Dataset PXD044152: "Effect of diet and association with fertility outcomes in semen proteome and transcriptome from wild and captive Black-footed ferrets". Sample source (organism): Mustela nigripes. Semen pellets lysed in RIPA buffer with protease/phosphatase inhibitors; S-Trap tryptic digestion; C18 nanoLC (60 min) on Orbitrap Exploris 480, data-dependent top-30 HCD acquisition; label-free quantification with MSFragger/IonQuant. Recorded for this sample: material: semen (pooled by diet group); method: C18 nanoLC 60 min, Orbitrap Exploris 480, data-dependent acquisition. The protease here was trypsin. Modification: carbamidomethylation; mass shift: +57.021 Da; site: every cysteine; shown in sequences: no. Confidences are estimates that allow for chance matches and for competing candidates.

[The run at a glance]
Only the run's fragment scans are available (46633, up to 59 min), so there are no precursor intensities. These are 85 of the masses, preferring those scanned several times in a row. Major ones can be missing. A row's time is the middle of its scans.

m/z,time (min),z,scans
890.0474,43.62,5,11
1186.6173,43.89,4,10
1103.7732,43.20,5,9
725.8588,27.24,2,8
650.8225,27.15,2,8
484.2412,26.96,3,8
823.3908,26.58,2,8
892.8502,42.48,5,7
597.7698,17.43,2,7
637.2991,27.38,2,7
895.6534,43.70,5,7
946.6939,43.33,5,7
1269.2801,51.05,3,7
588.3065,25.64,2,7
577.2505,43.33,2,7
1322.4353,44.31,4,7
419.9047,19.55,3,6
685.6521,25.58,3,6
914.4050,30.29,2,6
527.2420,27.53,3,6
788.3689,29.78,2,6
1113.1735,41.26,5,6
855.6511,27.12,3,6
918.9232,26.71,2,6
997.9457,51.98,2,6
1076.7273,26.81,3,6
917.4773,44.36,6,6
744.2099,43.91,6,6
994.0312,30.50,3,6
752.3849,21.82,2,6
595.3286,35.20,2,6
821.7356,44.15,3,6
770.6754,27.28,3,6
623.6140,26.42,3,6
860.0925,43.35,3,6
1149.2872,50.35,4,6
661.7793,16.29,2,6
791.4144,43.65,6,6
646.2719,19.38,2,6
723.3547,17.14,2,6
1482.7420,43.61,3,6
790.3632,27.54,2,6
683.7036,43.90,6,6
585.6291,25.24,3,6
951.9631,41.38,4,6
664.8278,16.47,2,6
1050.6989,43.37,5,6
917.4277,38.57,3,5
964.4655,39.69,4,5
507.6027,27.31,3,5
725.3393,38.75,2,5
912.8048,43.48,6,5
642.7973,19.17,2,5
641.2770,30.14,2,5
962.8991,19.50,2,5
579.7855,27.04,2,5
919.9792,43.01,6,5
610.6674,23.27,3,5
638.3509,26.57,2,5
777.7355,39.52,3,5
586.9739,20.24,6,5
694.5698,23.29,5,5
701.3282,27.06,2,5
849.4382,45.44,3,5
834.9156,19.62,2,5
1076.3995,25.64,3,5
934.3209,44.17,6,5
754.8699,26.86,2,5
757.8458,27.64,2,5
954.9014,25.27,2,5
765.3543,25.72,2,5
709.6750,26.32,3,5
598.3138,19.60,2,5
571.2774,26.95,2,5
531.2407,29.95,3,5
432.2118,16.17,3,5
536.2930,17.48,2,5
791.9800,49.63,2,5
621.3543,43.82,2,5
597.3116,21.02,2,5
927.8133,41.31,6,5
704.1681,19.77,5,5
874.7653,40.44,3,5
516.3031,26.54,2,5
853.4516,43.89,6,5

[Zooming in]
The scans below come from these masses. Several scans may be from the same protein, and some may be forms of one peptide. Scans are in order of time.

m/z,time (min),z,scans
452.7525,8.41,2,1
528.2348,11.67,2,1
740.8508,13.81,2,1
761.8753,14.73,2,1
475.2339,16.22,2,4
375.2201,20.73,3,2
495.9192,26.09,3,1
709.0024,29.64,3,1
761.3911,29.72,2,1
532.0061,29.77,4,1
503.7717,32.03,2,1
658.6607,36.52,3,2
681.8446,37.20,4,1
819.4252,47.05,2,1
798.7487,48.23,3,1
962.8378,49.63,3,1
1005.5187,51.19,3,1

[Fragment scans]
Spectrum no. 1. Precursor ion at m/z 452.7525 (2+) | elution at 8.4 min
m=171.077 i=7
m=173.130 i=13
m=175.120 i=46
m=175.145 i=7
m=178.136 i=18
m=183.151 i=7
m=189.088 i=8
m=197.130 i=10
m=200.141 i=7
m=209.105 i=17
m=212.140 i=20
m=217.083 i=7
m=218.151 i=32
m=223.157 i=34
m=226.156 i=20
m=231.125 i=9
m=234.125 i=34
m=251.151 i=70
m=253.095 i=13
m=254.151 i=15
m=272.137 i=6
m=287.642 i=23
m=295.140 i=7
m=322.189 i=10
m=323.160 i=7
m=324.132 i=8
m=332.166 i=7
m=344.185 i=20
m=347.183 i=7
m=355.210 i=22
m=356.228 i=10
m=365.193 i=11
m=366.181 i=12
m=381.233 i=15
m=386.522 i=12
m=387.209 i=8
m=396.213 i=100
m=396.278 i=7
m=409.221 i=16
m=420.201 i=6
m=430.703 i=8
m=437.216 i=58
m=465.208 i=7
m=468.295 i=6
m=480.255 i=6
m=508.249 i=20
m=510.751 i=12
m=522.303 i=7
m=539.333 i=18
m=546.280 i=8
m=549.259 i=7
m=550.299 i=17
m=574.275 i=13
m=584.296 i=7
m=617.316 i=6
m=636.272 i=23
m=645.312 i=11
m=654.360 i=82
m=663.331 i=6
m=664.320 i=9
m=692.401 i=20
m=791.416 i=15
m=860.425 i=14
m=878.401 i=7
Best hit: LHDALHAK, 0.99
Protein: Fumarate hydratase, mitochondrial (FH, A0A8U0V6H8, Mustela putorius)
Annotation: y2-H2O+ at 200.141, int HA at 209.105, y2+ at 218.151, a2+ at 223.157, b2+ at 251.151, int HD at 253.095, int ALH at 322.189, int HDA at 324.132, b6++ at 344.185, y3+ at 355.210, b3+ at 366.181, y7-H2O++ at 387.209, y7++ at 396.213, a4+ at 409.221, b4+ at 437.216, y4+ at 468.295, y5-NH3+ at 522.303, y5+ at 539.333, b5+ at 550.299, y6+ at 654.360, y7+ at 791.416

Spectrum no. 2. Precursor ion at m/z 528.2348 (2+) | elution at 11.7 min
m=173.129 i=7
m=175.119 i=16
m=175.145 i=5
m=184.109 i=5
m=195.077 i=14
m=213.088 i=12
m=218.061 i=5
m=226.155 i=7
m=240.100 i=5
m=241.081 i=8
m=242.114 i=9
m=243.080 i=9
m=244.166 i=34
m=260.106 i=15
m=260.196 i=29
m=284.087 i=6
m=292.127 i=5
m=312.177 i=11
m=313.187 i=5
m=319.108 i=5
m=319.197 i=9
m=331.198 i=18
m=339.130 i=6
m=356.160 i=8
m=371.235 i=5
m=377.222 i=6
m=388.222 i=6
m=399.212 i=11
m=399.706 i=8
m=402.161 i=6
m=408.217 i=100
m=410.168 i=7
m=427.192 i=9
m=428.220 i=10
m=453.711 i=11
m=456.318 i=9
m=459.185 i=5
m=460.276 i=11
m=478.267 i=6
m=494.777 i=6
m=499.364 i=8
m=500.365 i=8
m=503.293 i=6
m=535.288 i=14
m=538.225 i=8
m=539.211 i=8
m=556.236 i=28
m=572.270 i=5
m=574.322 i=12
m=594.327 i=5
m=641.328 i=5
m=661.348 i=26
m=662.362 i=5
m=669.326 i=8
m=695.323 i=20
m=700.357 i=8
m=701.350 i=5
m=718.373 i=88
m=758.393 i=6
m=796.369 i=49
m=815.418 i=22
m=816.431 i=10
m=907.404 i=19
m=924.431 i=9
Best hit: MQTCGFSPK, 0.99
Protein: Cathepsin F (CTSF, M3XWE6, Mustela putorius)
Annotation: y2-H2O+ at 226.155, b2-NH3+ at 243.080, y2+ at 244.166, b2+ at 260.106, y3-H2O+ at 313.187, int TCG at 319.108, y3+ at 331.198, y8-H2O++ at 453.711, y4+ at 478.267, y5+ at 535.288, y6+ at 695.323, y7+ at 796.369, y8-NH3+ at 907.404, y8+ at 924.431

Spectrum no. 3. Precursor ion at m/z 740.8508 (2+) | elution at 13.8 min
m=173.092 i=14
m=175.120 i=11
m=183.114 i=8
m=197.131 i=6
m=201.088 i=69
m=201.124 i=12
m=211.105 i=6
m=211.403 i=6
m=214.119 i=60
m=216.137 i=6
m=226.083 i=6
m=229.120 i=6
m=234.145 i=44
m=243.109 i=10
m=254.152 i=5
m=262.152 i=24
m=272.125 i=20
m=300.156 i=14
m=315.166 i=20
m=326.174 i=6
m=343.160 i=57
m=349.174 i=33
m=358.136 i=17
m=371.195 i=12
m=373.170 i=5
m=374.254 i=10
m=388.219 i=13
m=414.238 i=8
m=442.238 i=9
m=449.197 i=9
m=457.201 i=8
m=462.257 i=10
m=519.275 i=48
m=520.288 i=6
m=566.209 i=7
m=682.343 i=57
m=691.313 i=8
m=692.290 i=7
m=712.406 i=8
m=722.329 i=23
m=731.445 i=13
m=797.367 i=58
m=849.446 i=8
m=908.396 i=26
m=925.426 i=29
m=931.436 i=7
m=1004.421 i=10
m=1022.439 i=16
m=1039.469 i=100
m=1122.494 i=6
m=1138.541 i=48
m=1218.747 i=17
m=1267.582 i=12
Best hit: AAAEVNQDYGLDSK, 0.99
Protein: Fumarate hydratase, mitochondrial (FH, A0A8U0V6H8, Mustela putorius)
Annotation: int AE-CO at 173.092, int AE at 201.088, int EV-CO at 201.124, b3+ at 214.119, y2-H2O+ at 216.137, int EV at 229.120, y2+ at 234.145, int NQ at 243.109, int AAE at 272.125, int AEV at 300.156, a4+ at 315.166, b4+ at 343.160, y3+ at 349.174, int NQD at 358.136, int AAEV at 371.195, int GLDS at 373.170, y4+ at 462.257, y5+ at 519.275, y6+ at 682.343, y7+ at 797.367, y8-NH3+ at 908.396, y8+ at 925.426, y9-NH3+ at 1022.439, y9+ at 1039.469, y10+ at 1138.541, y11+ at 1267.582

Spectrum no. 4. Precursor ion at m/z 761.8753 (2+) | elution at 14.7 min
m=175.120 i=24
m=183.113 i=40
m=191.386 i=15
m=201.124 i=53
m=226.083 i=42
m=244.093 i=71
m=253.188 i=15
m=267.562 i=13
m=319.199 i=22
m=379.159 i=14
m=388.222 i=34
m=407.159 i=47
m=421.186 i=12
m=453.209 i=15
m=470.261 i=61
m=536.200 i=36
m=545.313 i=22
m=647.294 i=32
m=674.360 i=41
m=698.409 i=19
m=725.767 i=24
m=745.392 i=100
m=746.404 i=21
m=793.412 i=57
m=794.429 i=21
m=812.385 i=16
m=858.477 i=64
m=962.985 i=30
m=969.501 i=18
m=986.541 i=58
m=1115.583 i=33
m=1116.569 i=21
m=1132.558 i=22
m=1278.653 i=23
Best hit: N[Deamidated]QYEQLAEQNRK picked at isotope +1, 0.80 or NQ[Deamidated]YEQLAEQNRK picked at isotope +1, 0.05
Protein: Keratin, type I cytoskeletal 10 (KRT10, A0A8U0RLH0, Mustela putorius) (or a close relative)
Annotation for the leading candidate: b2-H2O+ at 226.083, b2+ at 244.093, a3+ at 379.159, b3+ at 407.159, b4+ at 536.200, y4+ at 545.313, y5+ at 674.360, y6+ at 745.392, y7+ at 858.477, y8-NH3+ at 969.501, y8+ at 986.541, y9+ at 1115.583, y10+ at 1278.653

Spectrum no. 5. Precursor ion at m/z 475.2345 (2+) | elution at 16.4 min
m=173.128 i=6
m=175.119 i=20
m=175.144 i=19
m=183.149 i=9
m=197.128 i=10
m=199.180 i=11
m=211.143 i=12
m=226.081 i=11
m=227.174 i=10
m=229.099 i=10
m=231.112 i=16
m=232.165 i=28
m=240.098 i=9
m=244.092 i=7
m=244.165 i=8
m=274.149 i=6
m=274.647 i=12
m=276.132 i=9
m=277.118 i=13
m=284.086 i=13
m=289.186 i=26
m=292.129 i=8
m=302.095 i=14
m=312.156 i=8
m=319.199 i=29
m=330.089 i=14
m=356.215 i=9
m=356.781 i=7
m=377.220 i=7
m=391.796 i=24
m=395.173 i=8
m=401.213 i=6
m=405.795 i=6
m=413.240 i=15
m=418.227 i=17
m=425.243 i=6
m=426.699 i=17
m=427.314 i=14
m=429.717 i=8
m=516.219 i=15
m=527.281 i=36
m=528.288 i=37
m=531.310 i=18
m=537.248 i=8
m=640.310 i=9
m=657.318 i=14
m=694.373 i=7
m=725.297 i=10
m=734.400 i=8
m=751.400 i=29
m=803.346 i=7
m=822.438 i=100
Best hit: unidentified

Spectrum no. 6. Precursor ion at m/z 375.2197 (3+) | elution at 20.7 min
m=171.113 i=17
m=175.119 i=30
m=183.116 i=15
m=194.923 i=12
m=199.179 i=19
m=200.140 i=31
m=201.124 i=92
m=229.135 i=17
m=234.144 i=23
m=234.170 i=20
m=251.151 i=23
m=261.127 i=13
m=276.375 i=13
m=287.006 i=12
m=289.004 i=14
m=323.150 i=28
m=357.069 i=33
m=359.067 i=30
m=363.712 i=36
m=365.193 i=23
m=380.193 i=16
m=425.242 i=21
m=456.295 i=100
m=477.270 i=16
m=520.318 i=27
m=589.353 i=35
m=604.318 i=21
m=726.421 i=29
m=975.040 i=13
Best hit: AVNLHIEISK, 0.80
Protein: F-actin-capping protein subunit alpha (CAPZA3, M3Z887, Mustela putorius), if the peptide is right
Annotation: b2+ at 171.113, y2+ at 234.144, y6++ at 363.712, y8++ at 477.270, y5+ at 589.353, y6+ at 726.421

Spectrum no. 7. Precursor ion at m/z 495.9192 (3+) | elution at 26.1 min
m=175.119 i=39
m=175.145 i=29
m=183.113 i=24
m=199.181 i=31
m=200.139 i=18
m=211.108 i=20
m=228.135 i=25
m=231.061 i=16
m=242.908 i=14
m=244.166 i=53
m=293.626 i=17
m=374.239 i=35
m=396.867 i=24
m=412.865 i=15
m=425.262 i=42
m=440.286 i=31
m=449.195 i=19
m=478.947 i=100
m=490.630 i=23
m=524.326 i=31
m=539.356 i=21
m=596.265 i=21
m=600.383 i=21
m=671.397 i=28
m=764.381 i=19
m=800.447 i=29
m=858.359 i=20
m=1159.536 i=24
Best hit: VQVDDEEFVHLR, 0.90
Protein: Cystatin-B (LOC123391748, A0A8U0V1X5, Mustela putorius)
Annotation: y1+ at 175.119, a2+ at 200.139, b2-NH3+ at 211.108, b2+ at 228.135, y3+ at 425.262, y4+ at 524.326, y5+ at 671.397, y6+ at 800.447, y9+ at 1159.536

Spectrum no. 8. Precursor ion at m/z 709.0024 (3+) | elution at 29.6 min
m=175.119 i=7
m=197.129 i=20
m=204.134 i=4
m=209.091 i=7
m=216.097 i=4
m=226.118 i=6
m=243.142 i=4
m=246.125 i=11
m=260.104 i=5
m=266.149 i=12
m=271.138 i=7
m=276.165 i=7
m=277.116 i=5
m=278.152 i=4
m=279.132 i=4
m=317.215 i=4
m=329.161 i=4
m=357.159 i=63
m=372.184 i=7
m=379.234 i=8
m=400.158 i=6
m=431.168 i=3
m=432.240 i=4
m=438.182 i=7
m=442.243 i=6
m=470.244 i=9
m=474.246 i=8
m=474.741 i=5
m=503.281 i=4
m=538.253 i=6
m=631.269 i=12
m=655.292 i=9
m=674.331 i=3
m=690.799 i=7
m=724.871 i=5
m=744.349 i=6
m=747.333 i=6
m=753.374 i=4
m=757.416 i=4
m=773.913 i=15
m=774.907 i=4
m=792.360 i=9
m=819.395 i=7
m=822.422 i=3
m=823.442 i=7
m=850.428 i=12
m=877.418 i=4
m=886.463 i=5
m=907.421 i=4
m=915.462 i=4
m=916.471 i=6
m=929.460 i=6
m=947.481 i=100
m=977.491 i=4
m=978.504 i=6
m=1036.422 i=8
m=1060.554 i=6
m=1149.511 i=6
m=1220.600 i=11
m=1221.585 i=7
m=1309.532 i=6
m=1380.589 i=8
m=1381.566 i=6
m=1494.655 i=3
Best hit: NKEFLIACIEDHSYETR, 0.99
Protein: F-actin-capping protein subunit alpha (CAPZA3, M3Z887, Mustela putorius)
Annotation: y1+ at 175.119, b2-NH3+ at 226.118, b2+ at 243.142, y2+ at 276.165, b3+ at 372.184, y5+ at 655.292, y11++ at 690.799, y12++ at 747.333, y6+ at 792.360, y14++ at 877.418, y8+ at 1036.422, y9+ at 1149.511, y10+ at 1309.532, y11+ at 1380.589

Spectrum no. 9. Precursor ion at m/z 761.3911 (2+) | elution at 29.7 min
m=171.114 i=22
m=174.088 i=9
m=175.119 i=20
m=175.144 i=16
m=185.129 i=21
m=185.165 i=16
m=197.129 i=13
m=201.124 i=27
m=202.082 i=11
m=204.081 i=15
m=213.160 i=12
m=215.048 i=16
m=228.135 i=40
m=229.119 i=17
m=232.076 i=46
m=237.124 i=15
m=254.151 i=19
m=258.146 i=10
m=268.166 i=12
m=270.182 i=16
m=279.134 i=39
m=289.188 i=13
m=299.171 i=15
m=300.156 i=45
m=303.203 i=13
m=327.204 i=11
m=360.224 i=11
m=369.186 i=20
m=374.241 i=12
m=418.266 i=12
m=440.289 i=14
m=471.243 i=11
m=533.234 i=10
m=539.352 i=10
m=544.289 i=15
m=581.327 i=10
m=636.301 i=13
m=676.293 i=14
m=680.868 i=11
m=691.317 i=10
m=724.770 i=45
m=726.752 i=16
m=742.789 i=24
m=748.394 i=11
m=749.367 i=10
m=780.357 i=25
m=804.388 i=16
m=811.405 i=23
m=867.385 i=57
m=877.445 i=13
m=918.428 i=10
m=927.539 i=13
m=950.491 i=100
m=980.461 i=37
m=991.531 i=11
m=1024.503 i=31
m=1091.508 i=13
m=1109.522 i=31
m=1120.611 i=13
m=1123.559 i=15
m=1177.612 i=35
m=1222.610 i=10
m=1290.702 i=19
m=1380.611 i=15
Best hit: ACLGGLPSNAYSAIK, 0.90
Protein: Cathepsin F (CTSF, M3XWE6, Mustela putorius)
Annotation: a2+ at 204.081, int LGG at 228.135, b2+ at 232.076, int GLP at 268.166, y4+ at 418.266, int PSNAY at 533.234, y5+ at 581.327, y7-H2O+ at 748.394, y9+ at 950.491, y11+ at 1120.611, y12+ at 1177.612, y13+ at 1290.702
Probable second peptide in the scan: ALDIELSGSCSIEK/2 at m/z 761.38, with b2+ at 185.129, b3+ at 300.156, y5+ at 636.301, y7+ at 780.357, y8+ at 867.385

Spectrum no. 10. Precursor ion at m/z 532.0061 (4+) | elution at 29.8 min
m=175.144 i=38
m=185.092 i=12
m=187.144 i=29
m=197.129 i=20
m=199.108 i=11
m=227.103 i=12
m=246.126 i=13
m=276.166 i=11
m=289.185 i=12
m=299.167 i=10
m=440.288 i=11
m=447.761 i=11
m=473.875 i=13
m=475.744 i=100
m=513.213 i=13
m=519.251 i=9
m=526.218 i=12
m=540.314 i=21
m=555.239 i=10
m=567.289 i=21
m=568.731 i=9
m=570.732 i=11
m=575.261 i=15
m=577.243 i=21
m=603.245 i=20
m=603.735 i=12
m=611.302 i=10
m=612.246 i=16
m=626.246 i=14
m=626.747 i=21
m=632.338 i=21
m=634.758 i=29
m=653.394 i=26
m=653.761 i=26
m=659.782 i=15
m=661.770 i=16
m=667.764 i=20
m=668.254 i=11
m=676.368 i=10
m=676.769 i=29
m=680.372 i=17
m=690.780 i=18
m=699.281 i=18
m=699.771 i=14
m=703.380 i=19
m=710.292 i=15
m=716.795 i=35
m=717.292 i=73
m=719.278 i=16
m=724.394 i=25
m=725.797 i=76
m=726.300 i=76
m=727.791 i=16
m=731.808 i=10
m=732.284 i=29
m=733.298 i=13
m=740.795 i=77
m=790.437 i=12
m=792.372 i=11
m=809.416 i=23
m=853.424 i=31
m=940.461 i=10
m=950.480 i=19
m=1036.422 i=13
The same neutral mass as scan 8, at another charge and at about the same time. The peaks in common include scan 8's y2+, y6+ and y8+.
Best hit: NKEFLIACIEDHSYETR, 0.90
Protein: F-actin-capping protein subunit alpha (CAPZA3, M3Z887, Mustela putorius)
Annotation: y2+ at 276.166, b4+ at 519.251, y9++ at 575.261, b5+ at 632.338, y6+ at 792.372, y8+ at 1036.422
Probable second peptide in the scan: SGKGPILMELQTYR/3 at m/z 531.62, with b6+ at 540.314, y4+ at 567.289, b7+ at 653.394, y5+ at 680.372, y6+ at 809.416

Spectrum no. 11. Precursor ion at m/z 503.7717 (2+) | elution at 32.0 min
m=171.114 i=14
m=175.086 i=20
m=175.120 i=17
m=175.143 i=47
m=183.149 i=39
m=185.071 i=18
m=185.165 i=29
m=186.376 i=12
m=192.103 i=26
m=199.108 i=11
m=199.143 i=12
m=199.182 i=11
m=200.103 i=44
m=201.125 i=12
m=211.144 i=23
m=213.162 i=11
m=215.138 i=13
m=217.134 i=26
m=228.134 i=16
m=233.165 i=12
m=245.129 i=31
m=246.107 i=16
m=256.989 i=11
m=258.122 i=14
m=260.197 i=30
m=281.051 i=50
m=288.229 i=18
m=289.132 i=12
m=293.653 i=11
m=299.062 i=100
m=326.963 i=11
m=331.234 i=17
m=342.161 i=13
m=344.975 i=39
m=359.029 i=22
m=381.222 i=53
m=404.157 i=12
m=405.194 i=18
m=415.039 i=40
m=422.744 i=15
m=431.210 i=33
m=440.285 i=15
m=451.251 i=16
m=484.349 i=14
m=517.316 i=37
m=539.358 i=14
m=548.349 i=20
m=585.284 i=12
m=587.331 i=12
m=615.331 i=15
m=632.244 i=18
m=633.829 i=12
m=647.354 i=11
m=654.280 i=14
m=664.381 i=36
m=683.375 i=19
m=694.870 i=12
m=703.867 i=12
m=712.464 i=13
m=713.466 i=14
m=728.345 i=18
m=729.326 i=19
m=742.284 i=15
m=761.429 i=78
Best hit: SGTPFWAIK, 0.99
Protein: Cathepsin F (CTSF, M3XWE6, Mustela putorius)
Annotation: b3+ at 246.107, y2+ at 260.197, y3+ at 331.234, y6++ at 381.222, int FWA at 405.194, y7-H2O++ at 422.744, int PFW at 431.210, y8-H2O++ at 451.251, y4+ at 517.316, int PFWAI at 615.331, y5-NH3+ at 647.354, y5+ at 664.381, b7-H2O+ at 729.326, y6+ at 761.429

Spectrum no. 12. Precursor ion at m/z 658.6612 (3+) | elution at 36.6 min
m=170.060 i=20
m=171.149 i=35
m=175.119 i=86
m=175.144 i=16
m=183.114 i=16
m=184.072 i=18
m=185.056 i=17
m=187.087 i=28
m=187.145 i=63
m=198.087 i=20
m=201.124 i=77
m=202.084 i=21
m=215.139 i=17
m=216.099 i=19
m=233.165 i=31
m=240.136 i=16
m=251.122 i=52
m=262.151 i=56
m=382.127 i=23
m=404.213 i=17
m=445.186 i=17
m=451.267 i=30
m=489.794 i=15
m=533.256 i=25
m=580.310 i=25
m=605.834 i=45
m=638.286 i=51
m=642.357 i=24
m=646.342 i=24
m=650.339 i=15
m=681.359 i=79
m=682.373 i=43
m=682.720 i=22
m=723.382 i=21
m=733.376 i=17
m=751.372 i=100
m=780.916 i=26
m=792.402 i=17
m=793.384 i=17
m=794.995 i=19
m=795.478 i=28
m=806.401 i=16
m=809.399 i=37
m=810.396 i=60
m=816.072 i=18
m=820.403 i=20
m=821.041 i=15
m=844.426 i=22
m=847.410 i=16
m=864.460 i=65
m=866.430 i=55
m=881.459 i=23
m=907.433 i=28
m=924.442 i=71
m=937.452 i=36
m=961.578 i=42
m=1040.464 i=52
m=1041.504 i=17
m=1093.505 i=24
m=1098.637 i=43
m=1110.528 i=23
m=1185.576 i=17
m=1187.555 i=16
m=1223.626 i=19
Best hit: DIQSHGIIWNETEYLR, 0.99
Protein: F-actin-capping protein subunit alpha (CAPZA3, M3Z887, Mustela putorius)
Annotation: y1+ at 175.119, int QS-H2O at 198.087, a2+ at 201.124, int QS at 216.099, y3+ at 451.267, y4+ at 580.310, b6+ at 638.286, y5+ at 681.359, a7+ at 723.382, b7-H2O+ at 733.376, b7+ at 751.372, y6-H2O+ at 792.402, y6-NH3+ at 793.384, y13++ at 809.399, y6+ at 810.396, b8+ at 864.460, y7+ at 924.442, y8-NH3+ at 1093.505, y8+ at 1110.528, y9+ at 1223.626

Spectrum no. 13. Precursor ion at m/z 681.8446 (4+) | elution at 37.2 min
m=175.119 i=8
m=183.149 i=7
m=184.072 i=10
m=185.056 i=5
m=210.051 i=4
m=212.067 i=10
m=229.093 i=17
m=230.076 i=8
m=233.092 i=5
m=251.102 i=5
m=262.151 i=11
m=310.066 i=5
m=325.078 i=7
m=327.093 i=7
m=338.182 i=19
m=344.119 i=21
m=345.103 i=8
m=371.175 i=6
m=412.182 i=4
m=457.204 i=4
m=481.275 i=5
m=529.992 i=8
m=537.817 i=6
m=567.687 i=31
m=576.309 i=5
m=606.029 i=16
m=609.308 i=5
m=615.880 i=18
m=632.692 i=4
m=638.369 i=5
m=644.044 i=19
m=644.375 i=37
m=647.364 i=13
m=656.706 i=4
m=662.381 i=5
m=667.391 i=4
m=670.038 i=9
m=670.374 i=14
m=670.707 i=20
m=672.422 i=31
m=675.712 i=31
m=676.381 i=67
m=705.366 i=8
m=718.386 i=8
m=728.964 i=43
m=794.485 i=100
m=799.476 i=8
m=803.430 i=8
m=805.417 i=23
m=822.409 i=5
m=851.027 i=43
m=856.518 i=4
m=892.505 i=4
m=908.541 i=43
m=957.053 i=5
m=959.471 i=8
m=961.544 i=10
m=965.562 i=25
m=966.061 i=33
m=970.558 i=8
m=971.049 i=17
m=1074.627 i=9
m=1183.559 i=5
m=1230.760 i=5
Best hit: YSVPLCIDGNPVLLSHHNVVGDYR, 0.90
Protein: F-actin-capping protein subunit alpha (CAPZA3, M3Z887, Mustela putorius)
Annotation: y1+ at 175.119, b2-H2O+ at 233.092, b2+ at 251.102, y2+ at 338.182, y12++ at 705.366, y14++ at 803.430, y7+ at 822.409, y8+ at 959.471, y10+ at 1183.559

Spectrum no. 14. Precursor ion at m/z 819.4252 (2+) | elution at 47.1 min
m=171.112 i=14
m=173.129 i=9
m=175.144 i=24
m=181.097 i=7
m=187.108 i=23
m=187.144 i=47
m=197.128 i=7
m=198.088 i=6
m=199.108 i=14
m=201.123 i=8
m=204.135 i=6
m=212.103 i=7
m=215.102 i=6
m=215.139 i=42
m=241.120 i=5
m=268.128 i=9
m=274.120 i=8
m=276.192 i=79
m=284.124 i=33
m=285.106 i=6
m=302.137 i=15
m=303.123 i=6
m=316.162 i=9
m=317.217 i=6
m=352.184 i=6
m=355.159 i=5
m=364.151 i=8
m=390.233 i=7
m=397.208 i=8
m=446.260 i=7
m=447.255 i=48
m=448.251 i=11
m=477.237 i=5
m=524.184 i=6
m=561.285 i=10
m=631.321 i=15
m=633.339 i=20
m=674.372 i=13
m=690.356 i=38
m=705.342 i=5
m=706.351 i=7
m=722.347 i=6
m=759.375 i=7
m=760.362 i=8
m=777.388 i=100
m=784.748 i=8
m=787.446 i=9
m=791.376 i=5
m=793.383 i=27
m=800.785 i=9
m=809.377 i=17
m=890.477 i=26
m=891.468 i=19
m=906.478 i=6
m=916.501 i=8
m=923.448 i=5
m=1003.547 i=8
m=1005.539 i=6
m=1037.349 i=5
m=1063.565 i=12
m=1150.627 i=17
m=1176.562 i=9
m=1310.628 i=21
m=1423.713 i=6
Best hit: TLLCSFEILDELGK, 0.99
Protein: Cathepsin F (CTSF, M3XWE6, Mustela putorius)
Annotation: y2-NH3+ at 187.108, a2+ at 187.144, b2-H2O+ at 197.128, y2+ at 204.135, b2+ at 215.139, y3+ at 317.217, int SFE at 364.151, y4+ at 446.260, int SFEI at 477.237, int CSFE at 524.184, y5+ at 561.285, y6+ at 674.372, b6+ at 722.347, y7+ at 787.446, y8+ at 916.501, y9+ at 1063.565, y11+ at 1310.628, y12+ at 1423.713

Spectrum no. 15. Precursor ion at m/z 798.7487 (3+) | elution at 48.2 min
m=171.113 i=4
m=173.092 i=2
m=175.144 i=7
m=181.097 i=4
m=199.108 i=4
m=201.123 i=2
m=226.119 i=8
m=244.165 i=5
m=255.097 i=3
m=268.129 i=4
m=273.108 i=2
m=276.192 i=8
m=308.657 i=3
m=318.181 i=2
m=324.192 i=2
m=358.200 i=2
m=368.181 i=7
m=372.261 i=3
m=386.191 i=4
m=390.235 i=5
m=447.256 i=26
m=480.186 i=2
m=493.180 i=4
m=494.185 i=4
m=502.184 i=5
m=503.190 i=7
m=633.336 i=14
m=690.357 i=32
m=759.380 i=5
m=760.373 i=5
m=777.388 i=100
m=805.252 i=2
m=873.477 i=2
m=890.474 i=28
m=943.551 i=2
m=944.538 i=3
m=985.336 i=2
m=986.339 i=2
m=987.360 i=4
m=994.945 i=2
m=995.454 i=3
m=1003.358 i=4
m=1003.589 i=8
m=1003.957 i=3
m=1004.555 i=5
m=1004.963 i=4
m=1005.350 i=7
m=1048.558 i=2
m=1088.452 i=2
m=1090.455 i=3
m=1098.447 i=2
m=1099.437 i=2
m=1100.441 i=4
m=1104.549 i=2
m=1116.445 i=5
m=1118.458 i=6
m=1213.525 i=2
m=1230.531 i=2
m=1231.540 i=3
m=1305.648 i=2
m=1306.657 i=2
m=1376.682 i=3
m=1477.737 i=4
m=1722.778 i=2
Best hit: ATAIELGFLTAEQFDEWVKPK picked at isotope +1, 0.85
Protein: Fumarate hydratase, mitochondrial (FH, A0A8U0V6H8, Mustela putorius)
Annotation: b2+ at 173.092, b3-H2O+ at 226.119, y2+ at 244.165, y3+ at 372.261, y8+ at 1048.558, y10+ at 1305.648, y10+ iso1 at 1306.657, y11+ at 1376.682, y12+ at 1477.737

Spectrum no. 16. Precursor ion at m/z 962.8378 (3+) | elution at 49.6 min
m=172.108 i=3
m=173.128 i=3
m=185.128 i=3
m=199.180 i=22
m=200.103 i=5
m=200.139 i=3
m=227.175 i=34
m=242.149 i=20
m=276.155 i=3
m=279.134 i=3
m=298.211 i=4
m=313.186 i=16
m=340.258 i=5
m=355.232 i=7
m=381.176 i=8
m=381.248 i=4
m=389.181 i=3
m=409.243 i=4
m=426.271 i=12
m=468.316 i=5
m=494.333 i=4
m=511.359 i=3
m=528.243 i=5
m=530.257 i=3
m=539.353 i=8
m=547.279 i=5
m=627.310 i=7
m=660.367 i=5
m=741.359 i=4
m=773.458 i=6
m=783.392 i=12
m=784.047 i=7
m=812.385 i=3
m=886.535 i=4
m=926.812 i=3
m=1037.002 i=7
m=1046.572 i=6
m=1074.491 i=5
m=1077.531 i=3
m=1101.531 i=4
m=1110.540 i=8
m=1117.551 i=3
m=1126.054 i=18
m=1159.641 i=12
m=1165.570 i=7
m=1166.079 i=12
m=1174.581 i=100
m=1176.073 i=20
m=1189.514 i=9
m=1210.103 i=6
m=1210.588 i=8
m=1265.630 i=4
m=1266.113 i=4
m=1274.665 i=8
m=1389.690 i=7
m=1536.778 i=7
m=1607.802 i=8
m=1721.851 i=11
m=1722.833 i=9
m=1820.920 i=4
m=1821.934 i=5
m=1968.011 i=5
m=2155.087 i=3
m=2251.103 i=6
Best hit: LLIQAPPGEFVNAFDDLCLLIRDEK, 0.99
Protein: F-actin-capping protein subunit alpha (CAPZA3, M3Z887, Mustela putorius)
Annotation: int QA-CO at 172.108, a2+ at 199.180, int QA at 200.103, b2+ at 227.175, int IQ at 242.149, y2+ at 276.155, int IQA at 313.186, b3+ at 340.258, int LIQ at 355.232, int PPGE at 381.176, int LIQA at 426.271, b4+ at 468.316, a5+ at 511.359, int PPGEF at 528.243, y4-NH3+ at 530.257, b5+ at 539.353, y4+ at 547.279, int PPGEFV at 627.310, y5+ at 660.367, y6+ at 773.458, y7+ at 886.535, y8+ at 1046.572, y18++ at 1077.531, y19-NH3++ at 1117.551, y19++ at 1126.054, y9+ at 1159.641, y20-H2O++ at 1165.570, y20-NH3++ at 1166.079, y20++ at 1174.581, y21++ at 1210.103, y22-NH3++ at 1265.630, y10+ at 1274.665, y11+ at 1389.690, y12+ at 1536.778, y13+ at 1607.802, y14+ at 1721.851, y15+ at 1820.920, y15+ iso1 at 1821.934, y16+ at 1968.011, y19+ at 2251.103

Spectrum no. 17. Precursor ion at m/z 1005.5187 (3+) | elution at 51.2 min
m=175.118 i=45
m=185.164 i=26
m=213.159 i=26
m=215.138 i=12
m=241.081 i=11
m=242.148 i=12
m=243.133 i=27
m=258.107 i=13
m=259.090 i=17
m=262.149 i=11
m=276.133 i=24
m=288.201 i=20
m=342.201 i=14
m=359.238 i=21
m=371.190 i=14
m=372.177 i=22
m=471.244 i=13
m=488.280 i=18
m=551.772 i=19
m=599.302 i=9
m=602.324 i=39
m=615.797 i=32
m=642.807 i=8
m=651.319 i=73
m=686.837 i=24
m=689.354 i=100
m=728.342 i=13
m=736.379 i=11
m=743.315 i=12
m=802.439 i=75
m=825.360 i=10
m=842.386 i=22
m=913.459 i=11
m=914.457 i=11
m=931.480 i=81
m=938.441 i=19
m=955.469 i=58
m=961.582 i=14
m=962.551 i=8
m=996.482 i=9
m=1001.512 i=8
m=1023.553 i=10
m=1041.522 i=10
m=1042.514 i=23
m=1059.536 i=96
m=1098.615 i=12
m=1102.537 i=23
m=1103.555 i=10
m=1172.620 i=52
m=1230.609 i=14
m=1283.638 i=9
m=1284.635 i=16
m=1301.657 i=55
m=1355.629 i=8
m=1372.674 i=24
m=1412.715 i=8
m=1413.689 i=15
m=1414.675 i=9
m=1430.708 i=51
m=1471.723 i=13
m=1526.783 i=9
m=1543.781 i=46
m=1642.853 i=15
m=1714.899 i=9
Best hit: LVEEQENIFQAAVLEELQELSNEALR, 0.99
Protein: F-actin-capping protein subunit alpha (CAPZA3, M3Z887, Mustela putorius)
Annotation: y1+ at 175.118, a2+ at 185.164, b2+ at 213.159, int LE-CO at 215.138, int EE-H2O at 241.081, int LQ at 242.148, int LE at 243.133, int EQ at 258.107, int EE at 259.090, int FQ at 276.133, y2+ at 288.201, b3+ at 342.201, y3+ at 359.238, int ELQ at 371.190, int LEE at 372.177, b4+ at 471.244, y4+ at 488.280, b5+ at 599.302, y5+ at 602.324, y6+ at 689.354, b6+ at 728.342, y7+ at 802.439, b7-NH3+ at 825.360, b7+ at 842.386, y8-NH3+ at 914.457, y8+ at 931.480, b8-NH3+ at 938.441, b8+ at 955.469, y9-H2O+ at 1041.522, y9-NH3+ at 1042.514, y9+ at 1059.536, b9+ at 1102.537, y10+ at 1172.620, b12+ at 1372.674, y12-NH3+ at 1413.689, y12+ at 1430.708, y13+ at 1543.781, y14+ at 1642.853

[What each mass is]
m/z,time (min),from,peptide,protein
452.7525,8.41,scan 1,LHDALHAK,"Fumarate hydratase, mitochondrial (A0A8U0V6H8)"
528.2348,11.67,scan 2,MQTCGFSPK,CTSF
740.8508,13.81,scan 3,AAAEVNQDYGLDSK,"Fumarate hydratase, mitochondrial (A0A8U0V6H8)"
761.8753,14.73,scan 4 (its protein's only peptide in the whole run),N[Deamidated]QYEQLAEQNRK picked at isotope +1 (uncertain),KRT10 (or a close relative) (rests on one peptide)
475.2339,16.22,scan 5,unknown,-
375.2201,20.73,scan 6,AVNLHIEISK (uncertain),"CAPZA3, if the peptide is right"
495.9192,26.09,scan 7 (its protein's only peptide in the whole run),VQVDDEEFVHLR,Cystatin-B (A0A8U0V1X5) (rests on one peptide)
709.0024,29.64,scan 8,NKEFLIACIEDHSYETR,CAPZA3
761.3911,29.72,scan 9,ACLGGLPSNAYSAIK,CTSF
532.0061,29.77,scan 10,NKEFLIACIEDHSYETR,CAPZA3
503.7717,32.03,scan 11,SGTPFWAIK,CTSF
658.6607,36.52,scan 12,DIQSHGIIWNETEYLR,CAPZA3
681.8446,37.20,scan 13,YSVPLCIDGNPVLLSHHNVVGDYR,CAPZA3
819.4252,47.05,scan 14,TLLCSFEILDELGK,CTSF
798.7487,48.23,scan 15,ATAIELGFLTAEQFDEWVKPK picked at isotope +1,"Fumarate hydratase, mitochondrial (A0A8U0V6H8)"
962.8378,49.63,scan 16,LLIQAPPGEFVNAFDDLCLLIRDEK,CAPZA3
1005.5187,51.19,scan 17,LVEEQENIFQAAVLEELQELSNEALR,CAPZA3

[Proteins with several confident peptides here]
- Scans 1, 3 and 15: 3 peptides of Fumarate hydratase, mitochondrial (FH, A0A8U0V6H8, Mustela putorius). These scans cover residues 100-113, 212-219 and 482-502 of its 508 residues.
- Scans 2, 9, 11 and 14: 4 peptides of Cathepsin F (CTSF, M3XWE6, Mustela putorius). These scans cover residues 102-115, 307-321, 338-346 and 417-425 of its 459 residues.
- Scans 8, 10, 12, 13, 16 and 17: 5 peptides of F-actin-capping protein subunit alpha (CAPZA3, M3Z887, Mustela putorius). These scans cover residues 18-42, 59-82, 103-118, 147-163 and 228-253 of its 299 residues. Scan 6 may belong here too.